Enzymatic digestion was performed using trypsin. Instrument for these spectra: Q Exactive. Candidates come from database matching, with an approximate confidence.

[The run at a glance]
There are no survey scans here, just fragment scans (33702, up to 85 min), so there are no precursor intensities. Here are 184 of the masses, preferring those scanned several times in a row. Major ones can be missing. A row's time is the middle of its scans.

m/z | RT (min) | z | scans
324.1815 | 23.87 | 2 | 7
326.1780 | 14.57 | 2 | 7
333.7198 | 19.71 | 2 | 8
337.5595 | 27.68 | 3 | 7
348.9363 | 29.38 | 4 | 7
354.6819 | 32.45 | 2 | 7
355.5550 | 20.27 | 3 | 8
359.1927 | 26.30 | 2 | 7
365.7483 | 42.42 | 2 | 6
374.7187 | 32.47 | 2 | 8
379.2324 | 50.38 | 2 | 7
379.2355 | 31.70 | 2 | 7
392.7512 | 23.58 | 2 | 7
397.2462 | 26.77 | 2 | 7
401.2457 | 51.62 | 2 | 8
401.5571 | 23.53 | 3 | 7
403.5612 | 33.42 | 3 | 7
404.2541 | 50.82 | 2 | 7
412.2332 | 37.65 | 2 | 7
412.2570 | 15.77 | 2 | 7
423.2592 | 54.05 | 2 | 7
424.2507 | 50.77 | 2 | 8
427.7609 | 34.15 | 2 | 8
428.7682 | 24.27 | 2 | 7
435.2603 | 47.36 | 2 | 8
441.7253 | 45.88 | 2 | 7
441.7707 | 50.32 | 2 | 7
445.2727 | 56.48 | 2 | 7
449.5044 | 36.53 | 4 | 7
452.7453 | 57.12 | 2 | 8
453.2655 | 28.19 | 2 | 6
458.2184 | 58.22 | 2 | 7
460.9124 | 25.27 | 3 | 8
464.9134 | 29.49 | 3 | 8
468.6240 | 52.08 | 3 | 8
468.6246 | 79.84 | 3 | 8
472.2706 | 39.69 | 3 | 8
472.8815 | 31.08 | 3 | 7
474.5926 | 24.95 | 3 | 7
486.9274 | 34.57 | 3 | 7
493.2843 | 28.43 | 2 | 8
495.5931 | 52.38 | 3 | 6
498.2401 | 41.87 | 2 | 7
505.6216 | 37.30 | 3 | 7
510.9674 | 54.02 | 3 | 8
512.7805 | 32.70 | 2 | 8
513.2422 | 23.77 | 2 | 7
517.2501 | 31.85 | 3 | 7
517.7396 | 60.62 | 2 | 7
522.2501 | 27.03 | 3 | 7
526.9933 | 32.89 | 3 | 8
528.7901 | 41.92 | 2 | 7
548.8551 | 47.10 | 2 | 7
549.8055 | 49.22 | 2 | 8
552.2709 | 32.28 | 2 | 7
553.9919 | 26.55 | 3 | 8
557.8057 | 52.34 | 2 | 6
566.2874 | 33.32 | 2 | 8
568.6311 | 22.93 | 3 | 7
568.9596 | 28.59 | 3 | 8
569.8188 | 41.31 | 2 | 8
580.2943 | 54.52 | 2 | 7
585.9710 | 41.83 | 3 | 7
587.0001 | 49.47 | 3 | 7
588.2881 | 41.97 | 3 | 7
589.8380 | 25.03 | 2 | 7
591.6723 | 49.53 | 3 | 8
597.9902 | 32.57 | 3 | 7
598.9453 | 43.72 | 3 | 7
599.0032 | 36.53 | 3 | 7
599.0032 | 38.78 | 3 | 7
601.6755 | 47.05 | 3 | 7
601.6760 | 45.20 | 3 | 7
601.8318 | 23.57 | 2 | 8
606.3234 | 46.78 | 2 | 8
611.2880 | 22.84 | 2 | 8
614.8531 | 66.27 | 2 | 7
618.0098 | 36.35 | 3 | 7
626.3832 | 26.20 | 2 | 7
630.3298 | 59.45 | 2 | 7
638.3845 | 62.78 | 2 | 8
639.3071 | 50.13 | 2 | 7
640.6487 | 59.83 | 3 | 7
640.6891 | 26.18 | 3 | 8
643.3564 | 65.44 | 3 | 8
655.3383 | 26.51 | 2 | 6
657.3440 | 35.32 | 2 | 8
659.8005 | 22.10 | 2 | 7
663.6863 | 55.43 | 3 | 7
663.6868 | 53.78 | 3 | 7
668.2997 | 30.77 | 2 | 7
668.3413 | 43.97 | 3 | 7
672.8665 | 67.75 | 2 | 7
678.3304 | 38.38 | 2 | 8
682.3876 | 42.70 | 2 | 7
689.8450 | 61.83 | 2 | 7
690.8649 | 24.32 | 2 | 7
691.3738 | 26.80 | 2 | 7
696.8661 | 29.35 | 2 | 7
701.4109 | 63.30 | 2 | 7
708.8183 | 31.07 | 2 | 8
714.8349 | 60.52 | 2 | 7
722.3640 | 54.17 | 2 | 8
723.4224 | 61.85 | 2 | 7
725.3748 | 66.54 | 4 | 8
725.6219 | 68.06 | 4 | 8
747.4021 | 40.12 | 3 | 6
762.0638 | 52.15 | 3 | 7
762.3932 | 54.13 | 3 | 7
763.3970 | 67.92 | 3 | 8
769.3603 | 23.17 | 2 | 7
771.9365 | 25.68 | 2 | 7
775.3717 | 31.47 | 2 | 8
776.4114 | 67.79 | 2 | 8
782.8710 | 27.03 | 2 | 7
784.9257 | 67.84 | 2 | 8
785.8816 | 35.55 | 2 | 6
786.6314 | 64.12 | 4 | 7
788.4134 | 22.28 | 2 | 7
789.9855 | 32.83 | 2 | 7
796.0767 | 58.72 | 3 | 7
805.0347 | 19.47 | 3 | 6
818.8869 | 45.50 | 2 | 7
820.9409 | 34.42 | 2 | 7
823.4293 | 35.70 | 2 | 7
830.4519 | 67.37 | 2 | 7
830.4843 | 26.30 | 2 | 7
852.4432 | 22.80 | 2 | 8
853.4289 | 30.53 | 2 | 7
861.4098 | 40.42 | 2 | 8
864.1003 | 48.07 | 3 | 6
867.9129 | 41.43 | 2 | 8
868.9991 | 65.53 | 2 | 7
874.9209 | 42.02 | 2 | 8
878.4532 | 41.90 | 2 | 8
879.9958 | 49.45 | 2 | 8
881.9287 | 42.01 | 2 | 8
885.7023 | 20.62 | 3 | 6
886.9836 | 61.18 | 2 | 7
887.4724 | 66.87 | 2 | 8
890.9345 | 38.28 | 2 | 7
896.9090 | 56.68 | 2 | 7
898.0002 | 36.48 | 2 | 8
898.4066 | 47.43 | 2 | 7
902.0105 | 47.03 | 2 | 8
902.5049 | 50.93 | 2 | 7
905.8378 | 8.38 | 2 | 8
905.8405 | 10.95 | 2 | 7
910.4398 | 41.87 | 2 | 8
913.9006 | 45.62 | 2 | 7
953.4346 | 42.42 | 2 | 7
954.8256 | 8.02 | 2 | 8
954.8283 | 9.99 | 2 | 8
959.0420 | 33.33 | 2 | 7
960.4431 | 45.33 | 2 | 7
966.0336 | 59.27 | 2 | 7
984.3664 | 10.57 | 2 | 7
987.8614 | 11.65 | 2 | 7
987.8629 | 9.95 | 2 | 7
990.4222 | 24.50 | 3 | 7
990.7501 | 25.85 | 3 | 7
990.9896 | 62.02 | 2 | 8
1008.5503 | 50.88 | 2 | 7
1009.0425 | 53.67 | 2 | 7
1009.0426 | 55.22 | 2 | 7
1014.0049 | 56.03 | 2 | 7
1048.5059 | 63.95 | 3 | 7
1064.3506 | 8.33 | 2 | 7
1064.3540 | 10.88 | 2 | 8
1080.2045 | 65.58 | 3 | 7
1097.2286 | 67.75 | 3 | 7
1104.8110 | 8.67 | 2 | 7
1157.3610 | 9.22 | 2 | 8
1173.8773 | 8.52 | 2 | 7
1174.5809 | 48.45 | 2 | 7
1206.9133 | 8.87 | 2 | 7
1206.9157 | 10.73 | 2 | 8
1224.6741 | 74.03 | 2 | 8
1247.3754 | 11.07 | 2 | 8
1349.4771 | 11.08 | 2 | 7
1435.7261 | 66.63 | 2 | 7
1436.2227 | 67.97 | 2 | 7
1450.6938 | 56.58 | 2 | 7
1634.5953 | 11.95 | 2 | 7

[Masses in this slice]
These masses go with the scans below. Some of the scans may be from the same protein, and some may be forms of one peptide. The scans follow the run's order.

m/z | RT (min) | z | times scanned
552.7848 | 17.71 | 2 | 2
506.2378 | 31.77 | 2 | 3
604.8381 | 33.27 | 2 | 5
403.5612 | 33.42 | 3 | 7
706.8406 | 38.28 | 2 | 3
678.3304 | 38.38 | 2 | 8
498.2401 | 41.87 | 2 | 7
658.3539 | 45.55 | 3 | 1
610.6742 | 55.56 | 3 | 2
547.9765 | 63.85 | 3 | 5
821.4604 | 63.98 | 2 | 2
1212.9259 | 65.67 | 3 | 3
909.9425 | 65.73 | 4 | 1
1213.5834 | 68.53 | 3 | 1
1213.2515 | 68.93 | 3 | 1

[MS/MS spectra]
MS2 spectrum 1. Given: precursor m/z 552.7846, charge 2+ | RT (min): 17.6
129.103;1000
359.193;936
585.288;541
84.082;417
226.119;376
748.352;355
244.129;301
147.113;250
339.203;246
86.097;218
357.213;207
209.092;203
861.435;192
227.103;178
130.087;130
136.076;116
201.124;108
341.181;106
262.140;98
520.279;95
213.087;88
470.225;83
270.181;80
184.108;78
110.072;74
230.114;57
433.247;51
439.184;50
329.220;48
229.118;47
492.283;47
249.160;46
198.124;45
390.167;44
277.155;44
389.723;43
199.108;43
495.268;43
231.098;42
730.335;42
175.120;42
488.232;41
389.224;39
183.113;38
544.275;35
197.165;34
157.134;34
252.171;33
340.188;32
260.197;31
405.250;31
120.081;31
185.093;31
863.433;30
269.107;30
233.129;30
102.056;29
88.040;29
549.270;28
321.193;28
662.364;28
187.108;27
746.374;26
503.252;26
Fragment annotation: 147.113 = y(1)+ +K, 262.140 = y(2)+ +D, 359.193 = y(3)+ +P, 488.232 = y(4)+ +E, 585.288 = y(5)+ +P, 748.352 = y(6)+ +Y, 861.435 = y(7)+ +L, 495.268 = y(8)++ +K, 244.129 = b(2)+ +DK, 357.213 = b(3)+ +L, 520.279 = b(4)+ +Y, 746.374 = b(6)+ +PE, 129.103 = y(1)-H2O+, 130.087 = y(1)-NH3+, 341.181 = y(3)-H2O+, 470.225 = y(4)-H2O+, 730.335 = y(6)-H2O+, 226.119 = b(2)-H2O+, 227.103 = b(2)-NH3+, 339.203 = b(3)-H2O+, 340.188 = b(3)-NH3+, 503.252 = b(4)-NH3+, 88.040 = a(1)+, 329.220 = a(3)+, 492.283 = a(4)+, 544.275 = prec-NH3++, 185.093 = PD-CO internal, 213.087 = PD internal, 249.160 = LY-CO internal, 277.155 = LY internal, 390.167 = YPE internal, 405.250 = KLY internal, 439.184 = PEPD internal, 84.082 = Imm-K-NH3, 86.097 = Imm-L/I, 102.056 = Imm-E, 136.076 = Imm-Y
Candidates:
* DKLYPEPDK (confidence 0.99)

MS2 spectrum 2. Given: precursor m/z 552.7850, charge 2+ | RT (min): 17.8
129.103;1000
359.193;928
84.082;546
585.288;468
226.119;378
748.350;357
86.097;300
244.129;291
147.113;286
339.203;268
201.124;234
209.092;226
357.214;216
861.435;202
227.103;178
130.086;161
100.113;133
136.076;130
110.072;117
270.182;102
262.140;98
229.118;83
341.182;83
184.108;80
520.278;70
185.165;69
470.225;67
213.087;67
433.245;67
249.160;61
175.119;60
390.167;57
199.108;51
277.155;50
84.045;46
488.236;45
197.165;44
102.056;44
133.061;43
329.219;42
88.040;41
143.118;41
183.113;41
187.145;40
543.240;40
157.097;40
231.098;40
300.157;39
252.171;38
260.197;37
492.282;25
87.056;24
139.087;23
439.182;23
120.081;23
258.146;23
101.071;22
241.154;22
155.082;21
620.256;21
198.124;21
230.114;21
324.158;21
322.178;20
The same precursor as scan 1 and at about the same time. Shared peaks include that scan's b(4)+, y(1)+, y(2)+, y(3)+, y(4)+, y(5)+, y(6)+ and y(7)+.
Fragment annotation: 147.113 = y(1)+ +K, 262.140 = y(2)+ +D, 359.193 = y(3)+ +P, 488.236 = y(4)+ +E, 585.288 = y(5)+ +P, 748.350 = y(6)+ +Y, 861.435 = y(7)+ +L, 244.129 = b(2)+ +DK, 357.214 = b(3)+ +L, 520.278 = b(4)+ +Y, 129.103 = y(1)-H2O+, 130.086 = y(1)-NH3+, 341.182 = y(3)-H2O+, 470.225 = y(4)-H2O+, 226.119 = b(2)-H2O+, 227.103 = b(2)-NH3+, 339.203 = b(3)-H2O+, 88.040 = a(1)+, 329.219 = a(3)+, 492.282 = a(4)+, 213.087 = PD internal, 249.160 = LY-CO internal, 277.155 = LY internal, 324.158 = PEP internal, 390.167 = YPE internal, 439.182 = PEPD internal, 84.045 = Imm-E-H2O, 84.082 = Imm-K-NH3, 86.097 = Imm-L/I, 102.056 = Imm-E, 136.076 = Imm-Y
Candidates:
* DKLYPEPDK (confidence 0.99)

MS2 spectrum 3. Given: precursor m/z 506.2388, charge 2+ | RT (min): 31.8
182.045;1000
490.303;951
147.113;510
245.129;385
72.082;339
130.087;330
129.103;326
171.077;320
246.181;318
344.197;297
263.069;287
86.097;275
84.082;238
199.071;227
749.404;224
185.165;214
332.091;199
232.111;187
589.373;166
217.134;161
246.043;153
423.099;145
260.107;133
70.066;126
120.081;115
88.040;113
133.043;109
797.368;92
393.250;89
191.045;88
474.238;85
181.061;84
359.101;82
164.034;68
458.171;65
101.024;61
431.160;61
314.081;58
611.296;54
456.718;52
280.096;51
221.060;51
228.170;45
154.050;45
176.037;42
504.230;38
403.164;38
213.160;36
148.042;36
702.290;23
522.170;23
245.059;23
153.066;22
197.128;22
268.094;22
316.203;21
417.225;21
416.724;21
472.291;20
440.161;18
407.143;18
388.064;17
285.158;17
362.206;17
Fragment annotation: 147.113 = y(1)+ +K, 246.181 = y(2)+ +V, 393.250 = y(3)+ +F, 490.303 = y(4)+ +P, 589.373 = y(5)+ +V, 749.404 = y(6)+ +C(cam), 263.069 = b(2)+ +DM(ox), 423.099 = b(3)+ +C(cam), 522.170 = b(4)+ +V, 129.103 = y(1)-H2O+, 130.087 = y(1)-NH3+, 228.170 = y(2)-H2O+, 472.291 = y(4)-H2O+, 199.071 = b(2)-CH4SO+, 245.059 = b(2)-H2O+, 359.101 = b(3)-CH4SO+, 458.171 = b(4)-CH4SO+, 702.290 = b(6)-CH4SO+, 88.040 = a(1)+, 474.238 = prec-CH4SO++, 344.197 = VPF internal, 407.143 = M(ox)C(cam)V internal, 504.230 = C(cam)VPF internal, 70.066 = Imm-P, 72.082 = Imm-V, 84.082 = Imm-K-NH3, 120.081 = Imm-F, 133.043 = Imm-C(cam)
Candidates:
* DM(ox)C(cam)VPFVK (confidence 0.99)

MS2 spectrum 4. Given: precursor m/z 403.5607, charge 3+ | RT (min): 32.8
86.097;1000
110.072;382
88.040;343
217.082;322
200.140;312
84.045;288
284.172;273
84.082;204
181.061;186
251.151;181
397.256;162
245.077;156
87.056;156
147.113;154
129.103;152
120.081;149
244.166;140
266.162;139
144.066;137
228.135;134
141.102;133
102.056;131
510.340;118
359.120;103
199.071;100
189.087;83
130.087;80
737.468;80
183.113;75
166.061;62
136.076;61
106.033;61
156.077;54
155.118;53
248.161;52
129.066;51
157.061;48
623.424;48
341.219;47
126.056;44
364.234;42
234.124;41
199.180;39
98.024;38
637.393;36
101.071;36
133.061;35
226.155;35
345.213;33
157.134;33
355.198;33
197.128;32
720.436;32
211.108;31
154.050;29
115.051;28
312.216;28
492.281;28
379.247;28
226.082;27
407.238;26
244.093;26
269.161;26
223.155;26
Fragment annotation: 147.113 = y(1)+ +K, 284.172 = y(2)+ +H, 397.256 = y(3)+ +I, 510.340 = y(4)+ +L, 623.424 = y(5)+ +L, 312.216 = y(5)++, 737.468 = y(6)+ +N, 245.077 = b(2)+ +DE, 359.120 = b(3)+ +N, 129.103 = y(1)-H2O+, 130.087 = y(1)-NH3+, 266.162 = y(2)-H2O+, 379.247 = y(3)-H2O+, 720.436 = y(6)-NH3+, 88.040 = a(1)+, 217.082 = a(2)+, 200.140 = NI-CO internal, 223.155 = IH-CO internal, 226.082 = EN-H2O internal, 228.135 = NI internal, 244.093 = EN internal, 251.151 = IH internal, 341.219 = INL internal, 364.234 = LIH internal, 84.045 = Imm-E-H2O, 84.082 = Imm-K-NH3, 86.097 = Imm-L/I, 87.056 = Imm-N, 102.056 = Imm-E, 110.072 = Imm-H
Candidates:
* DENINLLIHK (confidence 0.99)

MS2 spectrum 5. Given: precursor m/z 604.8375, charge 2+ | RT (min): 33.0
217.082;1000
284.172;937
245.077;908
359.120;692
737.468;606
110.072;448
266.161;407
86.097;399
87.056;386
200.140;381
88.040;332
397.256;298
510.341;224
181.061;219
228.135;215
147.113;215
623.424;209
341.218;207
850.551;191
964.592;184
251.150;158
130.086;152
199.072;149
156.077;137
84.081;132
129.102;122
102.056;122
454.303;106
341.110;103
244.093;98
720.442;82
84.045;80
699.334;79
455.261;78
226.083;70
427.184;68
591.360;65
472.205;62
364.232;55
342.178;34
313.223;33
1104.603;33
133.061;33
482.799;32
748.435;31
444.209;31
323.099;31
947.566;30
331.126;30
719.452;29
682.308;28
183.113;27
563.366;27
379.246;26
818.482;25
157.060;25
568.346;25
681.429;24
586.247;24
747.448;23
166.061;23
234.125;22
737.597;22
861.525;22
Same neutral mass as scan 4, in a different charge state and at about the same time. The peaks in common include that scan's b(2)+, b(3)+, y(1)+, y(2)+, y(3)+, y(4)+, y(5)+ and y(6)+.
Fragment annotation: 147.113 = y(1)+ +K, 284.172 = y(2)+ +H, 397.256 = y(3)+ +I, 510.341 = y(4)+ +L, 623.424 = y(5)+ +L, 737.468 = y(6)+ +N, 850.551 = y(7)+ +I, 964.592 = y(8)+ +N, 482.799 = y(8)++, 245.077 = b(2)+ +DE, 359.120 = b(3)+ +N, 472.205 = b(4)+ +I, 586.247 = b(5)+ +N, 699.334 = b(6)+ +L, 129.102 = y(1)-H2O+, 130.086 = y(1)-NH3+, 266.161 = y(2)-H2O+, 379.246 = y(3)-H2O+, 720.442 = y(6)-NH3+, 947.566 = y(8)-NH3+, 341.110 = b(3)-H2O+, 682.308 = b(6)-NH3+, 88.040 = a(1)+, 217.082 = a(2)+, 331.126 = a(3)+, 444.209 = a(4)+, 200.140 = NI-CO internal, 226.083 = EN-H2O internal, 228.135 = NI internal, 244.093 = EN internal, 251.150 = IH internal, 341.218 = INL internal, 342.178 = NIN internal, 364.232 = LIH internal, 454.303 = INLL internal, 455.261 = NINL internal, 84.045 = Imm-E-H2O, 84.081 = Imm-K-NH3, 86.097 = Imm-L/I, 87.056 = Imm-N, 102.056 = Imm-E, 110.072 = Imm-H
Candidates:
* DENINLLIHK (confidence 0.99)

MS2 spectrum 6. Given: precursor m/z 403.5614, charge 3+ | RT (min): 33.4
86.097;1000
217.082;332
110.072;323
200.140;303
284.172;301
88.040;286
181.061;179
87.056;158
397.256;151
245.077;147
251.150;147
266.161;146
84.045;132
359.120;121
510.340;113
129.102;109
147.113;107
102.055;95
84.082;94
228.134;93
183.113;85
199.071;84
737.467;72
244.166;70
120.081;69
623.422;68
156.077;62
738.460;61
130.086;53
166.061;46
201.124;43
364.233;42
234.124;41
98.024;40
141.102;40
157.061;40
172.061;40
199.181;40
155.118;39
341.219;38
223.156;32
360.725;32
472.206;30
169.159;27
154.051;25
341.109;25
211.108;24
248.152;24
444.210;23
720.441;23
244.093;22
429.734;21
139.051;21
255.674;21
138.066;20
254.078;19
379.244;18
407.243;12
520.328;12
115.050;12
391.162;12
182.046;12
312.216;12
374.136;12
Same neutral mass as scan 5, in a different charge state and at about the same time. The peaks in common include that scan's b(3)+, b(4)+, y(1)+, y(2)+, y(3)+, y(4)+, y(5)+ and y(6)+.
Fragment annotation: 147.113 = y(1)+ +K, 284.172 = y(2)+ +H, 397.256 = y(3)+ +I, 510.340 = y(4)+ +L, 255.674 = y(4)++, 623.422 = y(5)+ +L, 312.216 = y(5)++, 737.467 = y(6)+ +N, 245.077 = b(2)+ +DE, 359.120 = b(3)+ +N, 472.206 = b(4)+ +I, 129.102 = y(1)-H2O+, 130.086 = y(1)-NH3+, 266.161 = y(2)-H2O+, 379.244 = y(3)-H2O+, 720.441 = y(6)-NH3+, 360.725 = y(6)-NH3++, 341.109 = b(3)-H2O+, 88.040 = a(1)+, 217.082 = a(2)+, 444.210 = a(4)+, 200.140 = NI-CO internal, 223.156 = IH-CO internal, 228.134 = NI internal, 244.093 = EN internal, 251.150 = IH internal, 341.219 = INL internal, 364.233 = LIH internal, 84.045 = Imm-E-H2O, 84.082 = Imm-K-NH3, 86.097 = Imm-L/I, 87.056 = Imm-N, 102.055 = Imm-E, 110.072 = Imm-H
Candidates:
* DENINLLIHK (confidence 0.99)

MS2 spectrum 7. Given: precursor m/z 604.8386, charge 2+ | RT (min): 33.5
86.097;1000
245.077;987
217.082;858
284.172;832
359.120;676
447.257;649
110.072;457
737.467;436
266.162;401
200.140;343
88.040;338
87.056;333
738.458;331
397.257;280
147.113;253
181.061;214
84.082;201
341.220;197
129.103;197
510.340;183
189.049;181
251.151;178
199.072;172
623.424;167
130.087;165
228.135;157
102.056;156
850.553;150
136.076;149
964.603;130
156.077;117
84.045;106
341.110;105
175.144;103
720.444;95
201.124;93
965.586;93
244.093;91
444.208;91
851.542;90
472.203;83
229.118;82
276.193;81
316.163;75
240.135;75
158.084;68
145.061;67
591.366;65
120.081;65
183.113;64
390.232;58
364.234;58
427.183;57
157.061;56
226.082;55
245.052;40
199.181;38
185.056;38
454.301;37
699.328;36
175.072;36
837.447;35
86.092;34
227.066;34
The same neutral mass as scan 6, at another charge and at about the same time. Recurring here: scan 6's b(3)+, b(4)+, y(1)+, y(2)+, y(3)+, y(4)+, y(5)+ and y(6)+.
Fragment annotation: 147.113 = y(1)+ +K, 284.172 = y(2)+ +H, 397.257 = y(3)+ +I, 510.340 = y(4)+ +L, 623.424 = y(5)+ +L, 737.467 = y(6)+ +N, 850.553 = y(7)+ +I, 964.603 = y(8)+ +N, 245.077 = b(2)+ +DE, 359.120 = b(3)+ +N, 472.203 = b(4)+ +I, 699.328 = b(6)+ +NL, 129.103 = y(1)-H2O+, 130.087 = y(1)-NH3+, 266.162 = y(2)-H2O+, 720.444 = y(6)-NH3+, 227.066 = b(2)-H2O+, 341.110 = b(3)-H2O+, 88.040 = a(1)+, 217.082 = a(2)+, 444.208 = a(4)+, 200.140 = NI-CO internal, 226.082 = EN-H2O internal, 228.135 = NI internal, 244.093 = EN internal, 251.151 = IH internal, 341.220 = INL internal, 364.234 = LIH internal, 454.301 = INLL internal, 84.045 = Imm-E-H2O, 84.082 = Imm-K-NH3, 86.097 = Imm-L/I, 87.056 = Imm-N, 102.056 = Imm-E, 110.072 = Imm-H
Candidates:
* DENINLLIHK (confidence 0.99)

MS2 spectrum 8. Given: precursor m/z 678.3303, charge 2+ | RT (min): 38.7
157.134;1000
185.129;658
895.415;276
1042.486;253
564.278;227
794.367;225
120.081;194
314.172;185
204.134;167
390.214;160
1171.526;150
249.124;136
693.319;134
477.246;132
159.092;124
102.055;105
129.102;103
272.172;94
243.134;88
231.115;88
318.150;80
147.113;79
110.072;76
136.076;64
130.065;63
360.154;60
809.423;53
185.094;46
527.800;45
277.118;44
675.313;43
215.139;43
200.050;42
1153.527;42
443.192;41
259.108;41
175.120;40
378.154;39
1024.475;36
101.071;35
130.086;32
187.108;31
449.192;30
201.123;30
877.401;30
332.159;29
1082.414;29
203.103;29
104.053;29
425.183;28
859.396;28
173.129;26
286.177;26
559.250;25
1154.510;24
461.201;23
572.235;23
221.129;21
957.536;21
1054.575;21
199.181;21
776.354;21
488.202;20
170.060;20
Fragment annotation: 147.113 = y(1)+ +K, 204.134 = y(2)+ +G, 390.214 = y(3)+ +W, 477.246 = y(4)+ +S, 564.278 = y(5)+ +S, 693.319 = y(6)+ +E, 794.367 = y(7)+ +T, 895.415 = y(8)+ +T, 1042.486 = y(9)+ +F, 1171.526 = y(10)+ +E, 185.129 = b(2)+ +AL, 314.172 = b(3)+ +E, 129.102 = y(1)-H2O+, 130.086 = y(1)-NH3+, 187.108 = y(2)-NH3+, 675.313 = y(6)-H2O+, 776.354 = y(7)-H2O+, 877.401 = y(8)-H2O+, 1024.475 = y(9)-H2O+, 1153.527 = y(10)-H2O+, 1154.510 = y(10)-NH3+, 157.134 = a(2)+, 286.177 = a(3)+, 185.094 = TT-H2O internal, 203.103 = TT internal, 215.139 = LE-CO internal, 221.129 = FT-CO internal, 243.134 = LE internal, 249.124 = FT internal, 259.108 = EF-H2O internal, 277.118 = EF internal, 102.055 = Imm-E, 120.081 = Imm-F, 159.092 = Imm-W
Candidates:
* ALEFTTESSWGK (confidence 0.99)

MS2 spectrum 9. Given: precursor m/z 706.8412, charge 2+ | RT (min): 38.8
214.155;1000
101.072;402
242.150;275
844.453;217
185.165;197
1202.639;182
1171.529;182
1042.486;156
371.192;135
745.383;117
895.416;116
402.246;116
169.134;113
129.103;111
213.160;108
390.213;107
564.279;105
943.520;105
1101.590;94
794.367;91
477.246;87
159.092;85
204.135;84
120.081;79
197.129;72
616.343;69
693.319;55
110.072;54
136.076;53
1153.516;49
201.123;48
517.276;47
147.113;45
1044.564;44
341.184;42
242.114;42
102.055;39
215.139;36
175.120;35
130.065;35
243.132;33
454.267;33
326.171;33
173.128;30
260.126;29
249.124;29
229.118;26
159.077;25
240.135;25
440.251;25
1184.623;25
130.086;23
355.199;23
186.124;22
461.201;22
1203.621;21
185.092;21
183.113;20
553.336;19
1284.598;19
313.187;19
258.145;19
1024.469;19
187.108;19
Compared with scan 8, this peptide measures about 57.02 Da heavier. Shared peaks include scan 8's y(3)+, y(4)+, y(5)+, y(6)+, y(7)+, y(8)+, y(9)+ and y(10)+. Moved by the same mass: scan 8's b(2)+ to 242.150, b(3)+ to 371.192.
Fragment annotation: 147.113 = y(1)+ +K, 204.135 = y(2)+ +G, 390.213 = y(3)+ +W, 477.246 = y(4)+ +S, 564.279 = y(5)+ +S, 693.319 = y(6)+ +E, 794.367 = y(7)+ +T, 895.416 = y(8)+ +T, 1042.486 = y(9)+ +F, 1171.529 = y(10)+ +E, 242.150 = b(2)+ +(cam)-AL, 371.192 = b(3)+ +E, 129.103 = y(1)-H2O+, 130.086 = y(1)-NH3+, 186.124 = y(2)-H2O+, 187.108 = y(2)-NH3+, 1024.469 = y(9)-H2O+, 1153.516 = y(10)-H2O+, 101.072 = a(1)+, 214.155 = a(2)+, 215.139 = LE-CO internal, 243.132 = LE internal, 249.124 = FT internal, 102.055 = Imm-E, 120.081 = Imm-F, 159.092 = Imm-W
Candidates:
* (cam)-ALEFTTESSWGK (confidence 0.70)
* another sequence or form (confidence 0.30)

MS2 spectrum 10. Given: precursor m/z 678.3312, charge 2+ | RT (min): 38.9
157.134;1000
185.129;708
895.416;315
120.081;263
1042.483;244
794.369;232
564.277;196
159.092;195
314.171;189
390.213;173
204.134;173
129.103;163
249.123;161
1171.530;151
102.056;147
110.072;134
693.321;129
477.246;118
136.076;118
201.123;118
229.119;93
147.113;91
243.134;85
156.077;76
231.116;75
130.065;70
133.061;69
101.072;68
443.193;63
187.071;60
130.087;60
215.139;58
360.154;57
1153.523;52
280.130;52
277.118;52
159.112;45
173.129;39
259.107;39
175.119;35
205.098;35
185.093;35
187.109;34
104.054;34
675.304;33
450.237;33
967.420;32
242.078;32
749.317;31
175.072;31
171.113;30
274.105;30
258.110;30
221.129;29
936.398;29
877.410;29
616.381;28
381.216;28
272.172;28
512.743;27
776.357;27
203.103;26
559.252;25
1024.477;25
The same precursor as scan 8 and at about the same time. The peaks in common include that scan's y(3)+, y(4)+, y(5)+, y(6)+, y(7)+, y(8)+, y(9)+ and y(10)+.
Fragment annotation: 147.113 = y(1)+ +K, 204.134 = y(2)+ +G, 390.213 = y(3)+ +W, 477.246 = y(4)+ +S, 564.277 = y(5)+ +S, 693.321 = y(6)+ +E, 794.369 = y(7)+ +T, 895.416 = y(8)+ +T, 1042.483 = y(9)+ +F, 1171.530 = y(10)+ +E, 185.129 = b(2)+ +AL, 314.171 = b(3)+ +E, 129.103 = y(1)-H2O+, 130.087 = y(1)-NH3+, 187.109 = y(2)-NH3+, 675.304 = y(6)-H2O+, 776.357 = y(7)-H2O+, 877.410 = y(8)-H2O+, 1024.477 = y(9)-H2O+, 512.743 = y(9)-H2O++, 1153.523 = y(10)-H2O+, 157.134 = a(2)+, 175.072 = SS internal, 185.093 = TT-H2O internal, 203.103 = TT internal, 215.139 = LE-CO internal, 221.129 = FT-CO internal, 243.134 = LE internal, 249.123 = FT internal, 259.107 = EF-H2O internal, 277.118 = EF internal, 102.056 = Imm-E, 120.081 = Imm-F, 159.092 = Imm-W
Candidates:
* ALEFTTESSWGK (confidence 0.99)

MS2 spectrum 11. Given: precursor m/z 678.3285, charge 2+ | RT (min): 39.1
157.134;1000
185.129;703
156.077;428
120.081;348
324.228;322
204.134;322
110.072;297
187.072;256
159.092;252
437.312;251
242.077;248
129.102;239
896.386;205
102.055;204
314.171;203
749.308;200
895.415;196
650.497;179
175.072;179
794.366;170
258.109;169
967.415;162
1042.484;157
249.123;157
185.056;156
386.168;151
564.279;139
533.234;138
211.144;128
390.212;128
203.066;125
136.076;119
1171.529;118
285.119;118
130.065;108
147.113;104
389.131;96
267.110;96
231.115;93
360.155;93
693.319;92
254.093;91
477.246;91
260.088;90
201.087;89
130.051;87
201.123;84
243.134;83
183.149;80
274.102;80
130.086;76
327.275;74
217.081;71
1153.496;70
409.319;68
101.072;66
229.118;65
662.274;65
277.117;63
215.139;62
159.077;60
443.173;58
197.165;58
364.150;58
Same precursor as scan 8 and at about the same time. Shared peaks include that scan's y(3)+, y(4)+, y(5)+, y(6)+, y(7)+, y(8)+, y(9)+ and y(10)+.
Fragment annotation: 147.113 = y(1)+ +K, 204.134 = y(2)+ +G, 390.212 = y(3)+ +W, 477.246 = y(4)+ +S, 564.279 = y(5)+ +S, 693.319 = y(6)+ +E, 794.366 = y(7)+ +T, 895.415 = y(8)+ +T, 1042.484 = y(9)+ +F, 1171.529 = y(10)+ +E, 185.129 = b(2)+ +AL, 314.171 = b(3)+ +E, 129.102 = y(1)-H2O+, 130.086 = y(1)-NH3+, 157.134 = a(2)+, 102.055 = Imm-E, 120.081 = Imm-F, 159.092 = Imm-W
Candidates:
* ALEFTTESSWGK (confidence 0.99)

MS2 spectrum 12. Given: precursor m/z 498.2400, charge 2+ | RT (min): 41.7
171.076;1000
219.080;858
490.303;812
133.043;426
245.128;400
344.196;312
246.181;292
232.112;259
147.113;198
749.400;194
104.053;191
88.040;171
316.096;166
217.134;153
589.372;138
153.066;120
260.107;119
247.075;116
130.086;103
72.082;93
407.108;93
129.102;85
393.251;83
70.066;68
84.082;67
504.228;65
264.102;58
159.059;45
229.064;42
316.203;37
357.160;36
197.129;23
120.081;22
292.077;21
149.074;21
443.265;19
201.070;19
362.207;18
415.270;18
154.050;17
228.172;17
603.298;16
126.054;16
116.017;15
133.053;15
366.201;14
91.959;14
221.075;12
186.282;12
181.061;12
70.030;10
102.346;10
Relative to scan 3, this peptide measures about 16.00 Da lighter. Shared peaks include that scan's y(1)+, y(2)+, y(3)+, y(4)+, y(5)+ and y(6)+. Moved by the same mass: scan 3's b(2)+ to 247.075, b(3)+ to 407.108.
Fragment annotation: 147.113 = y(1)+ +K, 246.181 = y(2)+ +V, 393.251 = y(3)+ +F, 490.303 = y(4)+ +P, 589.372 = y(5)+ +V, 749.400 = y(6)+ +C(cam), 247.075 = b(2)+ +DM, 407.108 = b(3)+ +C(cam), 129.102 = y(1)-H2O+, 130.086 = y(1)-NH3+, 228.172 = y(2)-H2O+, 229.064 = b(2)-H2O+, 88.040 = a(1)+, 219.080 = a(2)+, 197.129 = VP internal, 217.134 = PF-CO internal, 232.112 = C(cam)V-CO internal, 245.128 = PF internal, 260.107 = C(cam)V internal, 292.077 = MC(cam) internal, 344.196 = VPF internal, 357.160 = C(cam)VP internal, 443.265 = VPFV internal, 504.228 = C(cam)VPF internal, 70.066 = Imm-P, 72.082 = Imm-V, 84.082 = Imm-K-NH3, 104.053 = Imm-M, 120.081 = Imm-F, 133.043 = Imm-C(cam)
Candidates:
* DMC(cam)VPFVK (confidence 0.99)

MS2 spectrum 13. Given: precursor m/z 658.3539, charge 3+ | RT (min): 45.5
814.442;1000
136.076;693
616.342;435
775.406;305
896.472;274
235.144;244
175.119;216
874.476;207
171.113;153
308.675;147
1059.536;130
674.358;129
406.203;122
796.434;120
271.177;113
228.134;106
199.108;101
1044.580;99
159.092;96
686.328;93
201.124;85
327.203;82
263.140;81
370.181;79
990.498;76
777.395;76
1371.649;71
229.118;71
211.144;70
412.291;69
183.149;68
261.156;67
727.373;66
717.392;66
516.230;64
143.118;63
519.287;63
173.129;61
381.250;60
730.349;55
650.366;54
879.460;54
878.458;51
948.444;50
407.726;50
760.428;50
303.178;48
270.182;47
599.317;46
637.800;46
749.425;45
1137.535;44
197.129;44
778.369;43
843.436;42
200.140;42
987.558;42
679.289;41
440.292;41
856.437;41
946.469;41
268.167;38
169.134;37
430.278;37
Fragment annotation: 175.119 = y(1)+ +R, 406.203 = y(4)+ +SGS, 519.287 = y(5)+ +I, 616.342 = y(6)+ +P, 308.675 = y(6)++, 717.392 = y(7)+ +T, 814.442 = y(8)+ +P, 407.726 = y(8)++, 211.144 = b(2)+ +LP, 381.250 = b(4)+ +VA, 896.472 = b(9)+, 1059.536 = b(10)+ +Y, 599.317 = y(6)-NH3+, 796.434 = y(8)-H2O+, 749.425 = b(8)-H2O+, 878.458 = b(9)-H2O+, 183.149 = a(2)+, 143.118 = VA-CO internal, 169.134 = PV-CO internal, 171.113 = VA internal, 173.129 = IS-CO internal, 197.129 = PV internal, 199.108 = PT internal, 201.124 = IS internal, 235.144 = YV-CO internal, 263.140 = YV internal, 268.167 = PVA internal, 516.230 = PSTTE internal, 679.289 = PSTTEY internal, 136.076 = Imm-Y, 879.460 = b(9)-H2O+ isotope
Candidates:
* LPVAPSTTEYVPTPISGSR isolated at M+1 (confidence 0.99)

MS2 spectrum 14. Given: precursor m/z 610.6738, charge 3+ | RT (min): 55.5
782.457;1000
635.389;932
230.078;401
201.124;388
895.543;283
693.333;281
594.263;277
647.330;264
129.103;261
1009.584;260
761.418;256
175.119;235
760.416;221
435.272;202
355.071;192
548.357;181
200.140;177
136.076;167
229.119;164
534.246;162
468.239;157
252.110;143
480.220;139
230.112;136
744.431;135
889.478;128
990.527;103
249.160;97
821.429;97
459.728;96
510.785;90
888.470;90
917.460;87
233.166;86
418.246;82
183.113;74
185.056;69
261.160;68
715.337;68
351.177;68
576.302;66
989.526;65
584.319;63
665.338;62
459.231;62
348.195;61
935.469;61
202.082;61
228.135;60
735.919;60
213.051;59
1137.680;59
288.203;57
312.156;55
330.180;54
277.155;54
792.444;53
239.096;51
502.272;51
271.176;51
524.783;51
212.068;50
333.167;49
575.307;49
Fragment annotation: 175.119 = y(1)+ +R, 288.203 = y(2)+ +L, 435.272 = y(3)+ +F, 548.357 = y(4)+ +I, 635.389 = y(5)+ +S, 782.457 = y(6)+ +F, 895.543 = y(7)+ +I, 1009.584 = y(8)+ +N, 1137.680 = y(9)+ +K, 744.431 = y(12)++ +HNV, 230.078 = b(2)+ +DN, 480.220 = b(4)+ +IH, 594.263 = b(5)+ +N, 693.333 = b(6)+ +V, 821.429 = b(7)+ +K, 935.469 = b(8)+ +N, 468.239 = b(8)++, 524.783 = b(9)++ +I, 271.176 = y(2)-NH3+, 418.246 = y(3)-NH3+, 735.919 = y(12)-NH3++, 212.068 = b(2)-H2O+, 213.051 = b(2)-NH3+, 917.460 = b(8)-H2O+, 459.231 = b(8)-H2O++, 459.728 = b(8)-NH3++, 202.082 = a(2)+, 665.338 = a(6)+, 183.113 = SI-H2O internal, 200.140 = NI-CO internal, 201.124 = SI internal, 228.135 = NI internal, 233.166 = IF-CO internal, 252.110 = HN internal, 261.160 = IF internal, 330.180 = IFS-H2O internal, 348.195 = IFS internal, 351.177 = HNV internal
Candidates:
* DNIHNVKNIFSIFLR (confidence 0.99)

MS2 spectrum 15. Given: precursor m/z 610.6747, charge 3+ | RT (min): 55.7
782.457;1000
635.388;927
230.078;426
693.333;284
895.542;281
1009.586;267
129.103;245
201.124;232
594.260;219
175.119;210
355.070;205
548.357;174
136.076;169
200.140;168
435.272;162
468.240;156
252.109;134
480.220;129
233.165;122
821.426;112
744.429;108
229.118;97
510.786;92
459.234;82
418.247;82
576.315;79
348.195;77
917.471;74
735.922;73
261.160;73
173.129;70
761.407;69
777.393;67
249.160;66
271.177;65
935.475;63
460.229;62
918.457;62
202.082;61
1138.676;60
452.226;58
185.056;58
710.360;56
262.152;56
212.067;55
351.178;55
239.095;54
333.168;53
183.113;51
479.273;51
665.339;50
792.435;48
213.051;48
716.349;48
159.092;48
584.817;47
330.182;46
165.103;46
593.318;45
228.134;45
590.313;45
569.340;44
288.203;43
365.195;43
Same precursor as scan 14 and at about the same time. Shared peaks include scan 14's y(2)+, y(3)+, y(4)+, y(5)+, y(6)+, y(7)+, y(8)+ and y(12)++.
Fragment annotation: 175.119 = y(1)+ +R, 288.203 = y(2)+ +L, 435.272 = y(3)+ +F, 548.357 = y(4)+ +I, 635.388 = y(5)+ +S, 782.457 = y(6)+ +F, 895.542 = y(7)+ +I, 1009.586 = y(8)+ +N, 569.340 = y(9)++ +K, 744.429 = y(12)++ +HNV, 230.078 = b(2)+ +DN, 480.220 = b(4)+ +IH, 594.260 = b(5)+ +N, 693.333 = b(6)+ +V, 821.426 = b(7)+ +K, 935.475 = b(8)+ +N, 468.240 = b(8)++, 271.177 = y(2)-NH3+, 418.247 = y(3)-NH3+, 735.922 = y(12)-NH3++, 212.067 = b(2)-H2O+, 213.051 = b(2)-NH3+, 459.234 = b(8)-H2O++, 202.082 = a(2)+, 452.226 = a(4)+, 665.339 = a(6)+, 173.129 = SI-CO internal, 183.113 = SI-H2O internal, 200.140 = NI-CO internal, 201.124 = SI internal, 228.134 = NI internal, 233.165 = IF-CO internal, 252.109 = HN internal, 261.160 = IF internal, 330.182 = IFS-H2O internal, 348.195 = IFS internal, 351.178 = HNV internal, 365.195 = NIH internal, 479.273 = HNVK internal
Candidates:
* DNIHNVKNIFSIFLR (confidence 0.99)

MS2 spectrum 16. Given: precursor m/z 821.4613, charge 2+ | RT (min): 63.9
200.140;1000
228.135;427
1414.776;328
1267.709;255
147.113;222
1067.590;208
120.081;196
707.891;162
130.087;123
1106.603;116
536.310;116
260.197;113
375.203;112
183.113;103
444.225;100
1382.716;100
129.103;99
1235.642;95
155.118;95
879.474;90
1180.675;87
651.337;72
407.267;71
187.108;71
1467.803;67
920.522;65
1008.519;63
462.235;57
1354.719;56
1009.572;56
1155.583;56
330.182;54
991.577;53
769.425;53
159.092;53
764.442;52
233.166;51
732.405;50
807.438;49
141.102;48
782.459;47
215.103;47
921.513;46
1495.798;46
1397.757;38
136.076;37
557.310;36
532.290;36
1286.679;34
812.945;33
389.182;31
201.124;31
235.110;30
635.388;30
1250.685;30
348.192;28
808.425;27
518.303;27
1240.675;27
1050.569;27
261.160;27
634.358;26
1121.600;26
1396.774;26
Fragment annotation: 147.113 = y(1)+ +K, 260.197 = y(2)+ +I, 407.267 = y(3)+ +F, 536.310 = y(4)+ +E, 651.337 = y(5)+ +D, 807.438 = y(6)+ +R, 920.522 = y(7)+ +L, 1067.590 = y(8)+ +F, 1180.675 = y(9)+ +I, 1267.709 = y(10)+ +S, 634.358 = y(10)++, 1414.776 = y(11)+ +F, 707.891 = y(11)++, 228.135 = b(2)+ +NI, 375.203 = b(3)+ +F, 462.235 = b(4)+ +S, 991.577 = b(8)+, 1106.603 = b(9)+ +D, 1235.642 = b(10)+ +E, 1382.716 = b(11)+ +F, 1495.798 = b(12)+ +I, 129.103 = y(1)-H2O+, 130.087 = y(1)-NH3+, 518.303 = y(4)-H2O+, 1050.569 = y(8)-NH3+, 1250.685 = y(10)-NH3+, 1396.774 = y(11)-H2O+, 1397.757 = y(11)-NH3+, 444.225 = b(4)-H2O+, 557.310 = b(5)-H2O+, 200.140 = a(2)+, 1354.719 = a(11)+, 1467.803 = a(12)+, 812.945 = prec-NH3++, 183.113 = SI-H2O internal, 201.124 = SI internal, 233.166 = IF-CO internal, 235.110 = FS internal, 261.160 = IF internal, 330.182 = IFS-H2O internal, 348.192 = IFS internal, 532.290 = FLRD internal, 120.081 = Imm-F
Candidates:
* NIFSIFLRDEFIK (confidence 0.99)

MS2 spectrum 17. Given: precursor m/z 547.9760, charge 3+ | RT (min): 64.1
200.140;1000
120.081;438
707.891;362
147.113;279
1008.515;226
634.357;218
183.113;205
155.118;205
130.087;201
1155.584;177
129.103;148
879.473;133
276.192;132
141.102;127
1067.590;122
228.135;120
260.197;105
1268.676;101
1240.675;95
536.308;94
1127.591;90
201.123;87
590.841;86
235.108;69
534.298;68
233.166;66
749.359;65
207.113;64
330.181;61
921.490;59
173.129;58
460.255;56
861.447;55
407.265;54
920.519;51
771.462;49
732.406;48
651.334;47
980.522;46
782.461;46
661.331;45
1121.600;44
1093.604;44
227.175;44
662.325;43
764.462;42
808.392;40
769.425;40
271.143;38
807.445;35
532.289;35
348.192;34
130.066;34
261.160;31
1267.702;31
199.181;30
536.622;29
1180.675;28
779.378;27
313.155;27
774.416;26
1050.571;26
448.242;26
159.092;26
Same neutral mass as scan 16, at another charge and at about the same time. The peaks in common include scan 16's y(5)+, y(6)+, y(7)+, y(8)+, y(9)+, y(10)+, y(10)++ and y(11)++.
Fragment annotation: 147.113 = y(1)+ +K, 260.197 = y(2)+ +I, 407.265 = y(3)+ +F, 536.308 = y(4)+ +E, 651.334 = y(5)+ +D, 807.445 = y(6)+ +R, 920.519 = y(7)+ +L, 1067.590 = y(8)+ +F, 534.298 = y(8)++, 1180.675 = y(9)+ +I, 590.841 = y(9)++, 1267.702 = y(10)+ +S, 634.357 = y(10)++, 707.891 = y(11)++ +F, 228.135 = b(2)+ +NI, 129.103 = y(1)-H2O+, 130.087 = y(1)-NH3+, 1050.571 = y(8)-NH3+, 200.140 = a(2)+, 173.129 = SI-CO internal, 183.113 = SI-H2O internal, 201.123 = SI internal, 207.113 = FS-CO internal, 233.166 = IF-CO internal, 235.108 = FS internal, 261.160 = IF internal, 330.181 = IFS-H2O internal, 348.192 = IFS internal, 532.289 = FLRD internal, 120.081 = Imm-F
Candidates:
* NIFSIFLRDEFIK (confidence 0.99)

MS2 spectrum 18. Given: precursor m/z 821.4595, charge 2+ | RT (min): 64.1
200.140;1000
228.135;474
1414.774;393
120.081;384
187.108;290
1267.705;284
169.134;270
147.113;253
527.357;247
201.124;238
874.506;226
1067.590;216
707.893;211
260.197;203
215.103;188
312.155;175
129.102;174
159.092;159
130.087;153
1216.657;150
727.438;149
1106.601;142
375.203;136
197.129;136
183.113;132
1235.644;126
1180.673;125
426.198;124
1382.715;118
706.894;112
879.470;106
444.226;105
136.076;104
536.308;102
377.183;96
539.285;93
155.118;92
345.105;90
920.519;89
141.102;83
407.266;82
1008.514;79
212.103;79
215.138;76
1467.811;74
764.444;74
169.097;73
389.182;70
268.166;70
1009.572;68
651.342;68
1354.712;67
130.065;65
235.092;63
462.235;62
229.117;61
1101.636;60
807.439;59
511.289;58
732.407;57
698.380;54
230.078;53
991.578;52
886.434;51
The same neutral mass as scan 17, in a different charge state and at about the same time. Shared peaks include that scan's y(4)+, y(5)+, y(6)+, y(7)+, y(8)+, y(9)+, y(10)+ and y(11)++.
Fragment annotation: 147.113 = y(1)+ +K, 260.197 = y(2)+ +I, 407.266 = y(3)+ +F, 536.308 = y(4)+ +E, 651.342 = y(5)+ +D, 807.439 = y(6)+ +R, 920.519 = y(7)+ +L, 1067.590 = y(8)+ +F, 1180.673 = y(9)+ +I, 1267.705 = y(10)+ +S, 1414.774 = y(11)+ +F, 707.893 = y(11)++, 228.135 = b(2)+ +NI, 375.203 = b(3)+ +F, 462.235 = b(4)+ +S, 991.578 = b(8)+, 1106.601 = b(9)+ +D, 1235.644 = b(10)+ +E, 1382.715 = b(11)+ +F, 129.102 = y(1)-H2O+, 130.087 = y(1)-NH3+, 444.226 = b(4)-H2O+, 200.140 = a(2)+, 1354.712 = a(11)+, 183.113 = SI-H2O internal, 201.124 = SI internal, 120.081 = Imm-F
Candidates:
* NIFSIFLRDEFIK (confidence 0.99)

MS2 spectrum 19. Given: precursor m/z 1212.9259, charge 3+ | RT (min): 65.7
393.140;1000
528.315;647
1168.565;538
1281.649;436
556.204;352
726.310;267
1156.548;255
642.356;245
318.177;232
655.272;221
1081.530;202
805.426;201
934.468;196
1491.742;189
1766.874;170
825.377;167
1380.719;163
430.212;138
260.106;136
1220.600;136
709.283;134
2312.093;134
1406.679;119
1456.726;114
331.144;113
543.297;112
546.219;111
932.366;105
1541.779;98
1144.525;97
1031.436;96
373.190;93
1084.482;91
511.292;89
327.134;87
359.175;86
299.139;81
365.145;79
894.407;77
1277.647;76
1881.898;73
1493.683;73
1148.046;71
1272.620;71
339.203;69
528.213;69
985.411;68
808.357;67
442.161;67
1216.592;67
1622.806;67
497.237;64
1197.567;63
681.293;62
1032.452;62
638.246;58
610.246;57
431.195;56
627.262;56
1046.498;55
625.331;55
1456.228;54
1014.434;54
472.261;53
Fragment annotation: 318.177 = y(3)+ +GNK, 528.315 = y(5)+ +PI, 642.356 = y(6)+ +N, 805.426 = y(7)+ +Y, 934.468 = y(8)+ +E, 1081.530 = y(9)+ +F, 1168.565 = y(10)+ +S, 1281.649 = y(11)+ +L, 1380.719 = y(12)+ +V, 1622.806 = y(14)+ +NQ, 1766.874 = y(16)+ +GS, 1881.898 = y(17)+ +N(deam), 2312.093 = y(21)+, 1156.548 = y(21)++, 1220.600 = y(22)++ +K, 1406.679 = y(25)++ +C(cam)VL, 1456.228 = y(26)++ +V, 1491.742 = y(27)++ +A, 393.140 = b(3)+ +NDY, 556.204 = b(4)+ +Y, 655.272 = b(5)+ +V, 726.310 = b(6)+ +A, 825.377 = b(7)+ +V, 985.411 = b(8)+ +C(cam), 1084.482 = b(9)+ +V, 1197.567 = b(10)+ +L, 511.292 = y(5)-NH3+, 625.331 = y(6)-NH3+, 1148.046 = y(21)-NH3++, 638.246 = b(5)-NH3+, 709.283 = b(6)-NH3+, 808.357 = b(7)-NH3+, 365.145 = a(3)+, 528.213 = a(4)+, 260.106 = VC(cam) internal, 299.139 = YY-CO internal, 327.134 = YY internal, 331.144 = AVC(cam) internal, 359.175 = VC(cam)V internal, 373.190 = C(cam)VL internal, 430.212 = VAVC(cam) internal, 431.195 = PGFE internal, 442.161 = DYY internal, 472.261 = VC(cam)VL internal, 497.237 = YYVA internal, 546.219 = PGFEN(deam) internal, 1456.726 = y(26)++ isotope
Candidates:
* NDYYVAVC(cam)VLKPGFEN(deam)GSNQVLSFEYNPIGNK (confidence 0.90)

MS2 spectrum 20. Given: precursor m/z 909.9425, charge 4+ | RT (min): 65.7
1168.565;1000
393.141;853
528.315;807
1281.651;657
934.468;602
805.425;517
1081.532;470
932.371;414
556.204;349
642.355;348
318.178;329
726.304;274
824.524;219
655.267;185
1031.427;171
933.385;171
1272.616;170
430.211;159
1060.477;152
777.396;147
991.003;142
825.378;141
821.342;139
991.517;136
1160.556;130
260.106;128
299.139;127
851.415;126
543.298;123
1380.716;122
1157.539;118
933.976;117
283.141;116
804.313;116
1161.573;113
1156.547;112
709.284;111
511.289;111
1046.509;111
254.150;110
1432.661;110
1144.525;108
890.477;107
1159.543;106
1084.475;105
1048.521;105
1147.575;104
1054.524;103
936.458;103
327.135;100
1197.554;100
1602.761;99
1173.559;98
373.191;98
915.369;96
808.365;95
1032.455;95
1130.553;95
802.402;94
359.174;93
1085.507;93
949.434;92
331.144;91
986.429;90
The same neutral mass as scan 19, at another charge and at about the same time. Recurring here: scan 19's y(6)+, y(7)+, y(8)+, y(9)+, y(10)+, y(11)+, y(12)+ and y(21)++.
Fragment annotation: 318.178 = y(3)+ +GNK, 528.315 = y(5)+ +PI, 642.355 = y(6)+ +N, 805.425 = y(7)+ +Y, 934.468 = y(8)+ +E, 1081.532 = y(9)+ +F, 1168.565 = y(10)+ +S, 1281.651 = y(11)+ +L, 1380.716 = y(12)+ +V, 1156.547 = y(21)++, 393.141 = b(3)+ +NDY, 556.204 = b(4)+ +Y, 655.267 = b(5)+ +V, 726.304 = b(6)+ +A, 825.378 = b(7)+ +V, 1084.475 = b(9)+ +C(cam)V, 1197.554 = b(10)+ +L, 511.289 = y(5)-NH3+, 709.284 = b(6)-NH3+, 260.106 = VC(cam) internal, 299.139 = YY-CO internal, 327.135 = YY internal, 331.144 = AVC(cam) internal, 359.174 = VC(cam)V internal, 373.191 = C(cam)VL internal, 430.211 = VAVC(cam) internal
Candidates:
* NDYYVAVC(cam)VLKPGFEN(deam)GSNQVLSFEYNPIGNK (confidence 0.75)
* NDYYVAVC(cam)VLKPGFENGSN(deam)QVLSFEYNPIGNK (confidence 0.10)
* another sequence or form (confidence 0.15)

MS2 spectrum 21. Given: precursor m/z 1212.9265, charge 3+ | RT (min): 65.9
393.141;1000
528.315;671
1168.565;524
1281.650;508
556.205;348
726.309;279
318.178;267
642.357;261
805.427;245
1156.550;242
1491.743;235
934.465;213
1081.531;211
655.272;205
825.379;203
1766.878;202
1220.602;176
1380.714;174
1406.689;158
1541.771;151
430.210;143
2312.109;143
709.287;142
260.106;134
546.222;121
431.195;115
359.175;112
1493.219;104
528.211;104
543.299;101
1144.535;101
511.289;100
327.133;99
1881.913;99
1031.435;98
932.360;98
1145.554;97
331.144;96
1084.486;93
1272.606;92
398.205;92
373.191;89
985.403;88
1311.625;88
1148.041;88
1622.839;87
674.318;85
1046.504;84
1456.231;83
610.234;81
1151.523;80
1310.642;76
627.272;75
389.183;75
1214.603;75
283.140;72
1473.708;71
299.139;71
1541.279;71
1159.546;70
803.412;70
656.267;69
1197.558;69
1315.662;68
The same precursor as scan 19 and at about the same time. Shared peaks include that scan's y(16)+, y(17)+, y(21)+, y(21)++, y(22)++, y(25)++, y(26)++ and y(27)++.
Fragment annotation: 318.178 = y(3)+ +GNK, 528.315 = y(5)+ +PI, 642.357 = y(6)+ +N, 805.427 = y(7)+ +Y, 934.465 = y(8)+ +E, 1081.531 = y(9)+ +F, 1168.565 = y(10)+ +S, 1281.650 = y(11)+ +L, 1380.714 = y(12)+ +V, 1622.839 = y(14)+ +NQ, 1766.878 = y(16)+ +GS, 1881.913 = y(17)+ +N(deam), 2312.109 = y(21)+, 1156.550 = y(21)++, 1220.602 = y(22)++ +K, 1406.689 = y(25)++ +C(cam)VL, 1456.231 = y(26)++ +V, 1491.743 = y(27)++ +A, 1541.279 = y(28)++ +V, 393.141 = b(3)+ +NDY, 556.205 = b(4)+ +Y, 655.272 = b(5)+ +V, 726.309 = b(6)+ +A, 825.379 = b(7)+ +V, 985.403 = b(8)+ +C(cam), 1084.486 = b(9)+ +V, 1197.558 = b(10)+ +L, 511.289 = y(5)-NH3+, 1148.041 = y(21)-NH3++, 709.287 = b(6)-NH3+, 528.211 = a(4)+, 260.106 = VC(cam) internal, 299.139 = YY-CO internal, 327.133 = YY internal, 331.144 = AVC(cam) internal, 359.175 = VC(cam)V internal, 373.191 = C(cam)VL internal, 430.210 = VAVC(cam) internal, 431.195 = PGFE internal, 546.222 = PGFEN(deam) internal, 1541.771 = y(28)++ isotope
Candidates:
* NDYYVAVC(cam)VLKPGFEN(deam)GSNQVLSFEYNPIGNK (confidence 0.95)

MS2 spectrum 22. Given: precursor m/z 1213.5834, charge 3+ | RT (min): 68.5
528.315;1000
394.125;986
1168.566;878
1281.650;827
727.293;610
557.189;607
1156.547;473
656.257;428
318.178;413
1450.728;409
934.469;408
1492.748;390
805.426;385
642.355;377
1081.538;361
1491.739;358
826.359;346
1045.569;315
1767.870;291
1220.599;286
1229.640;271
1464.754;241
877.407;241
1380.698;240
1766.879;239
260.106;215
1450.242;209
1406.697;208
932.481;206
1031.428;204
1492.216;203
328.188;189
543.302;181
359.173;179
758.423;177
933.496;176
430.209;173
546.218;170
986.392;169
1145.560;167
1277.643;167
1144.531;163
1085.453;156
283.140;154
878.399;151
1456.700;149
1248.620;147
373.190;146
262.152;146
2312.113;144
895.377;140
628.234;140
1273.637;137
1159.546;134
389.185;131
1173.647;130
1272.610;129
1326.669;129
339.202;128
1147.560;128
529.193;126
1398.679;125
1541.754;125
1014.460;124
Fragment annotation: 318.178 = y(3)+ +GNK, 528.315 = y(5)+ +PI, 642.355 = y(6)+ +N, 805.426 = y(7)+ +Y, 934.469 = y(8)+ +E, 1081.538 = y(9)+ +F, 1168.566 = y(10)+ +S, 1281.650 = y(11)+ +L, 1766.879 = y(16)+, 394.125 = b(3)+ +N(deam)DY, 557.189 = b(4)+ +Y, 656.257 = b(5)+ +V, 727.293 = b(6)+ +A, 826.359 = b(7)+ +V, 986.392 = b(8)+ +C(cam), 1085.453 = b(9)+ +V, 1491.739 = y(13)-NH3+, 529.193 = a(4)+, 260.106 = VC(cam) internal, 359.173 = VC(cam)V internal, 373.190 = C(cam)VL internal, 1492.748 = y(13)-NH3+ isotope, 1767.870 = y(16)+ isotope
Candidates:
* N(deam)DYYVAVC(cam)VLKPGFENGSNQVLSFEYNPIGNK isolated at M+2 (confidence 0.90)

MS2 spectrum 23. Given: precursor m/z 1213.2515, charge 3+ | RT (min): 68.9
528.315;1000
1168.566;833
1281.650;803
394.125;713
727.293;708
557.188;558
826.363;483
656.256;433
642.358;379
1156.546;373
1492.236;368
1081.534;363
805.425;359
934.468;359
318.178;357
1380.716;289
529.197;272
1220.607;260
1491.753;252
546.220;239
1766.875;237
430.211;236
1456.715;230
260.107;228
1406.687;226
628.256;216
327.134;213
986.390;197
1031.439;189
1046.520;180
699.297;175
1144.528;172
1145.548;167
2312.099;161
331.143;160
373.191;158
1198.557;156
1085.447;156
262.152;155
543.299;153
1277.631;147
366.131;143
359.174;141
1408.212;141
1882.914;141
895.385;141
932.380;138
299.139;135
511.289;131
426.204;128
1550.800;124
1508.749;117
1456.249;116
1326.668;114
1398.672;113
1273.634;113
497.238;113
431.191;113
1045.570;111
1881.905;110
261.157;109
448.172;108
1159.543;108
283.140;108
Compared with scan 21, this peptide measures about 0.98 Da heavier. The peaks in common include scan 21's y(12)+, y(16)+, y(17)+, y(21)+, y(21)++, y(22)++, y(25)++ and y(27)++. Shifted by that mass: scan 21's b(3)+ to 394.125, b(4)+ to 557.188, b(5)+ to 656.256, b(6)+ to 727.293, b(7)+ to 826.363.
Fragment annotation: 261.157 = y(2)+ +NK, 318.178 = y(3)+ +G, 528.315 = y(5)+ +PI, 642.358 = y(6)+ +N, 805.425 = y(7)+ +Y, 934.468 = y(8)+ +E, 1081.534 = y(9)+ +F, 1168.566 = y(10)+ +S, 1281.650 = y(11)+ +L, 1380.716 = y(12)+ +V, 1766.875 = y(16)+, 1881.905 = y(17)+ +N(deam), 2312.099 = y(21)+, 1156.546 = y(21)++, 1220.607 = y(22)++ +K, 1326.668 = y(24)++ +VL, 1406.687 = y(25)++ +C(cam), 1491.753 = y(27)++ +AV, 394.125 = b(3)+ +N(deam)DY, 557.188 = b(4)+ +Y, 656.256 = b(5)+ +V, 727.293 = b(6)+ +A, 826.363 = b(7)+ +V, 986.390 = b(8)+ +C(cam), 1198.557 = b(10)+ +VL, 511.289 = y(5)-NH3+, 366.131 = a(3)+, 529.197 = a(4)+, 699.297 = a(6)+, 260.107 = VC(cam) internal, 299.139 = YY-CO internal, 327.134 = YY internal, 331.143 = AVC(cam) internal, 359.174 = VC(cam)V internal, 373.191 = C(cam)VL internal, 426.204 = YYV internal, 430.211 = VAVC(cam) internal, 431.191 = PGFE internal, 497.238 = YYVA internal, 546.220 = PGFEN(deam) internal, 1882.914 = y(17)+ isotope
Candidates:
* N(deam)DYYVAVC(cam)VLKPGFEN(deam)GSNQVLSFEYNPIGNK (confidence 0.90)

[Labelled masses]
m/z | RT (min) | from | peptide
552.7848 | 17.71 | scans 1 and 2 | DKLYPEPDK
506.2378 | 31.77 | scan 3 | DM(ox)C(cam)VPFVK
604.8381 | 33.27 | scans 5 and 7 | DENINLLIHK
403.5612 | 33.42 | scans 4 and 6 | DENINLLIHK
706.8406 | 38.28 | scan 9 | (cam)-ALEFTTESSWGK (uncertain)
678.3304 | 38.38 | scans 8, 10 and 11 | ALEFTTESSWGK
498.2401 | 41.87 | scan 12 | DMC(cam)VPFVK
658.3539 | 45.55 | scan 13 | LPVAPSTTEYVPTPISGSR isolated at M+1
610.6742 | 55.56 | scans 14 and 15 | DNIHNVKNIFSIFLR
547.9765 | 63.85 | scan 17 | NIFSIFLRDEFIK
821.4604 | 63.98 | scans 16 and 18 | NIFSIFLRDEFIK
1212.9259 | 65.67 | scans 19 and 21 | NDYYVAVC(cam)VLKPGFEN(deam)GSNQVLSFEYNPIGNK
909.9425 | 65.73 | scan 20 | NDYYVAVC(cam)VLKPGFEN(deam)GSNQVLSFEYNPIGNK (uncertain)
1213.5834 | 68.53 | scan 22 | N(deam)DYYVAVC(cam)VLKPGFENGSNQVLSFEYNPIGNK isolated at M+2
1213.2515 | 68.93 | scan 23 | N(deam)DYYVAVC(cam)VLKPGFEN(deam)GSNQVLSFEYNPIGNK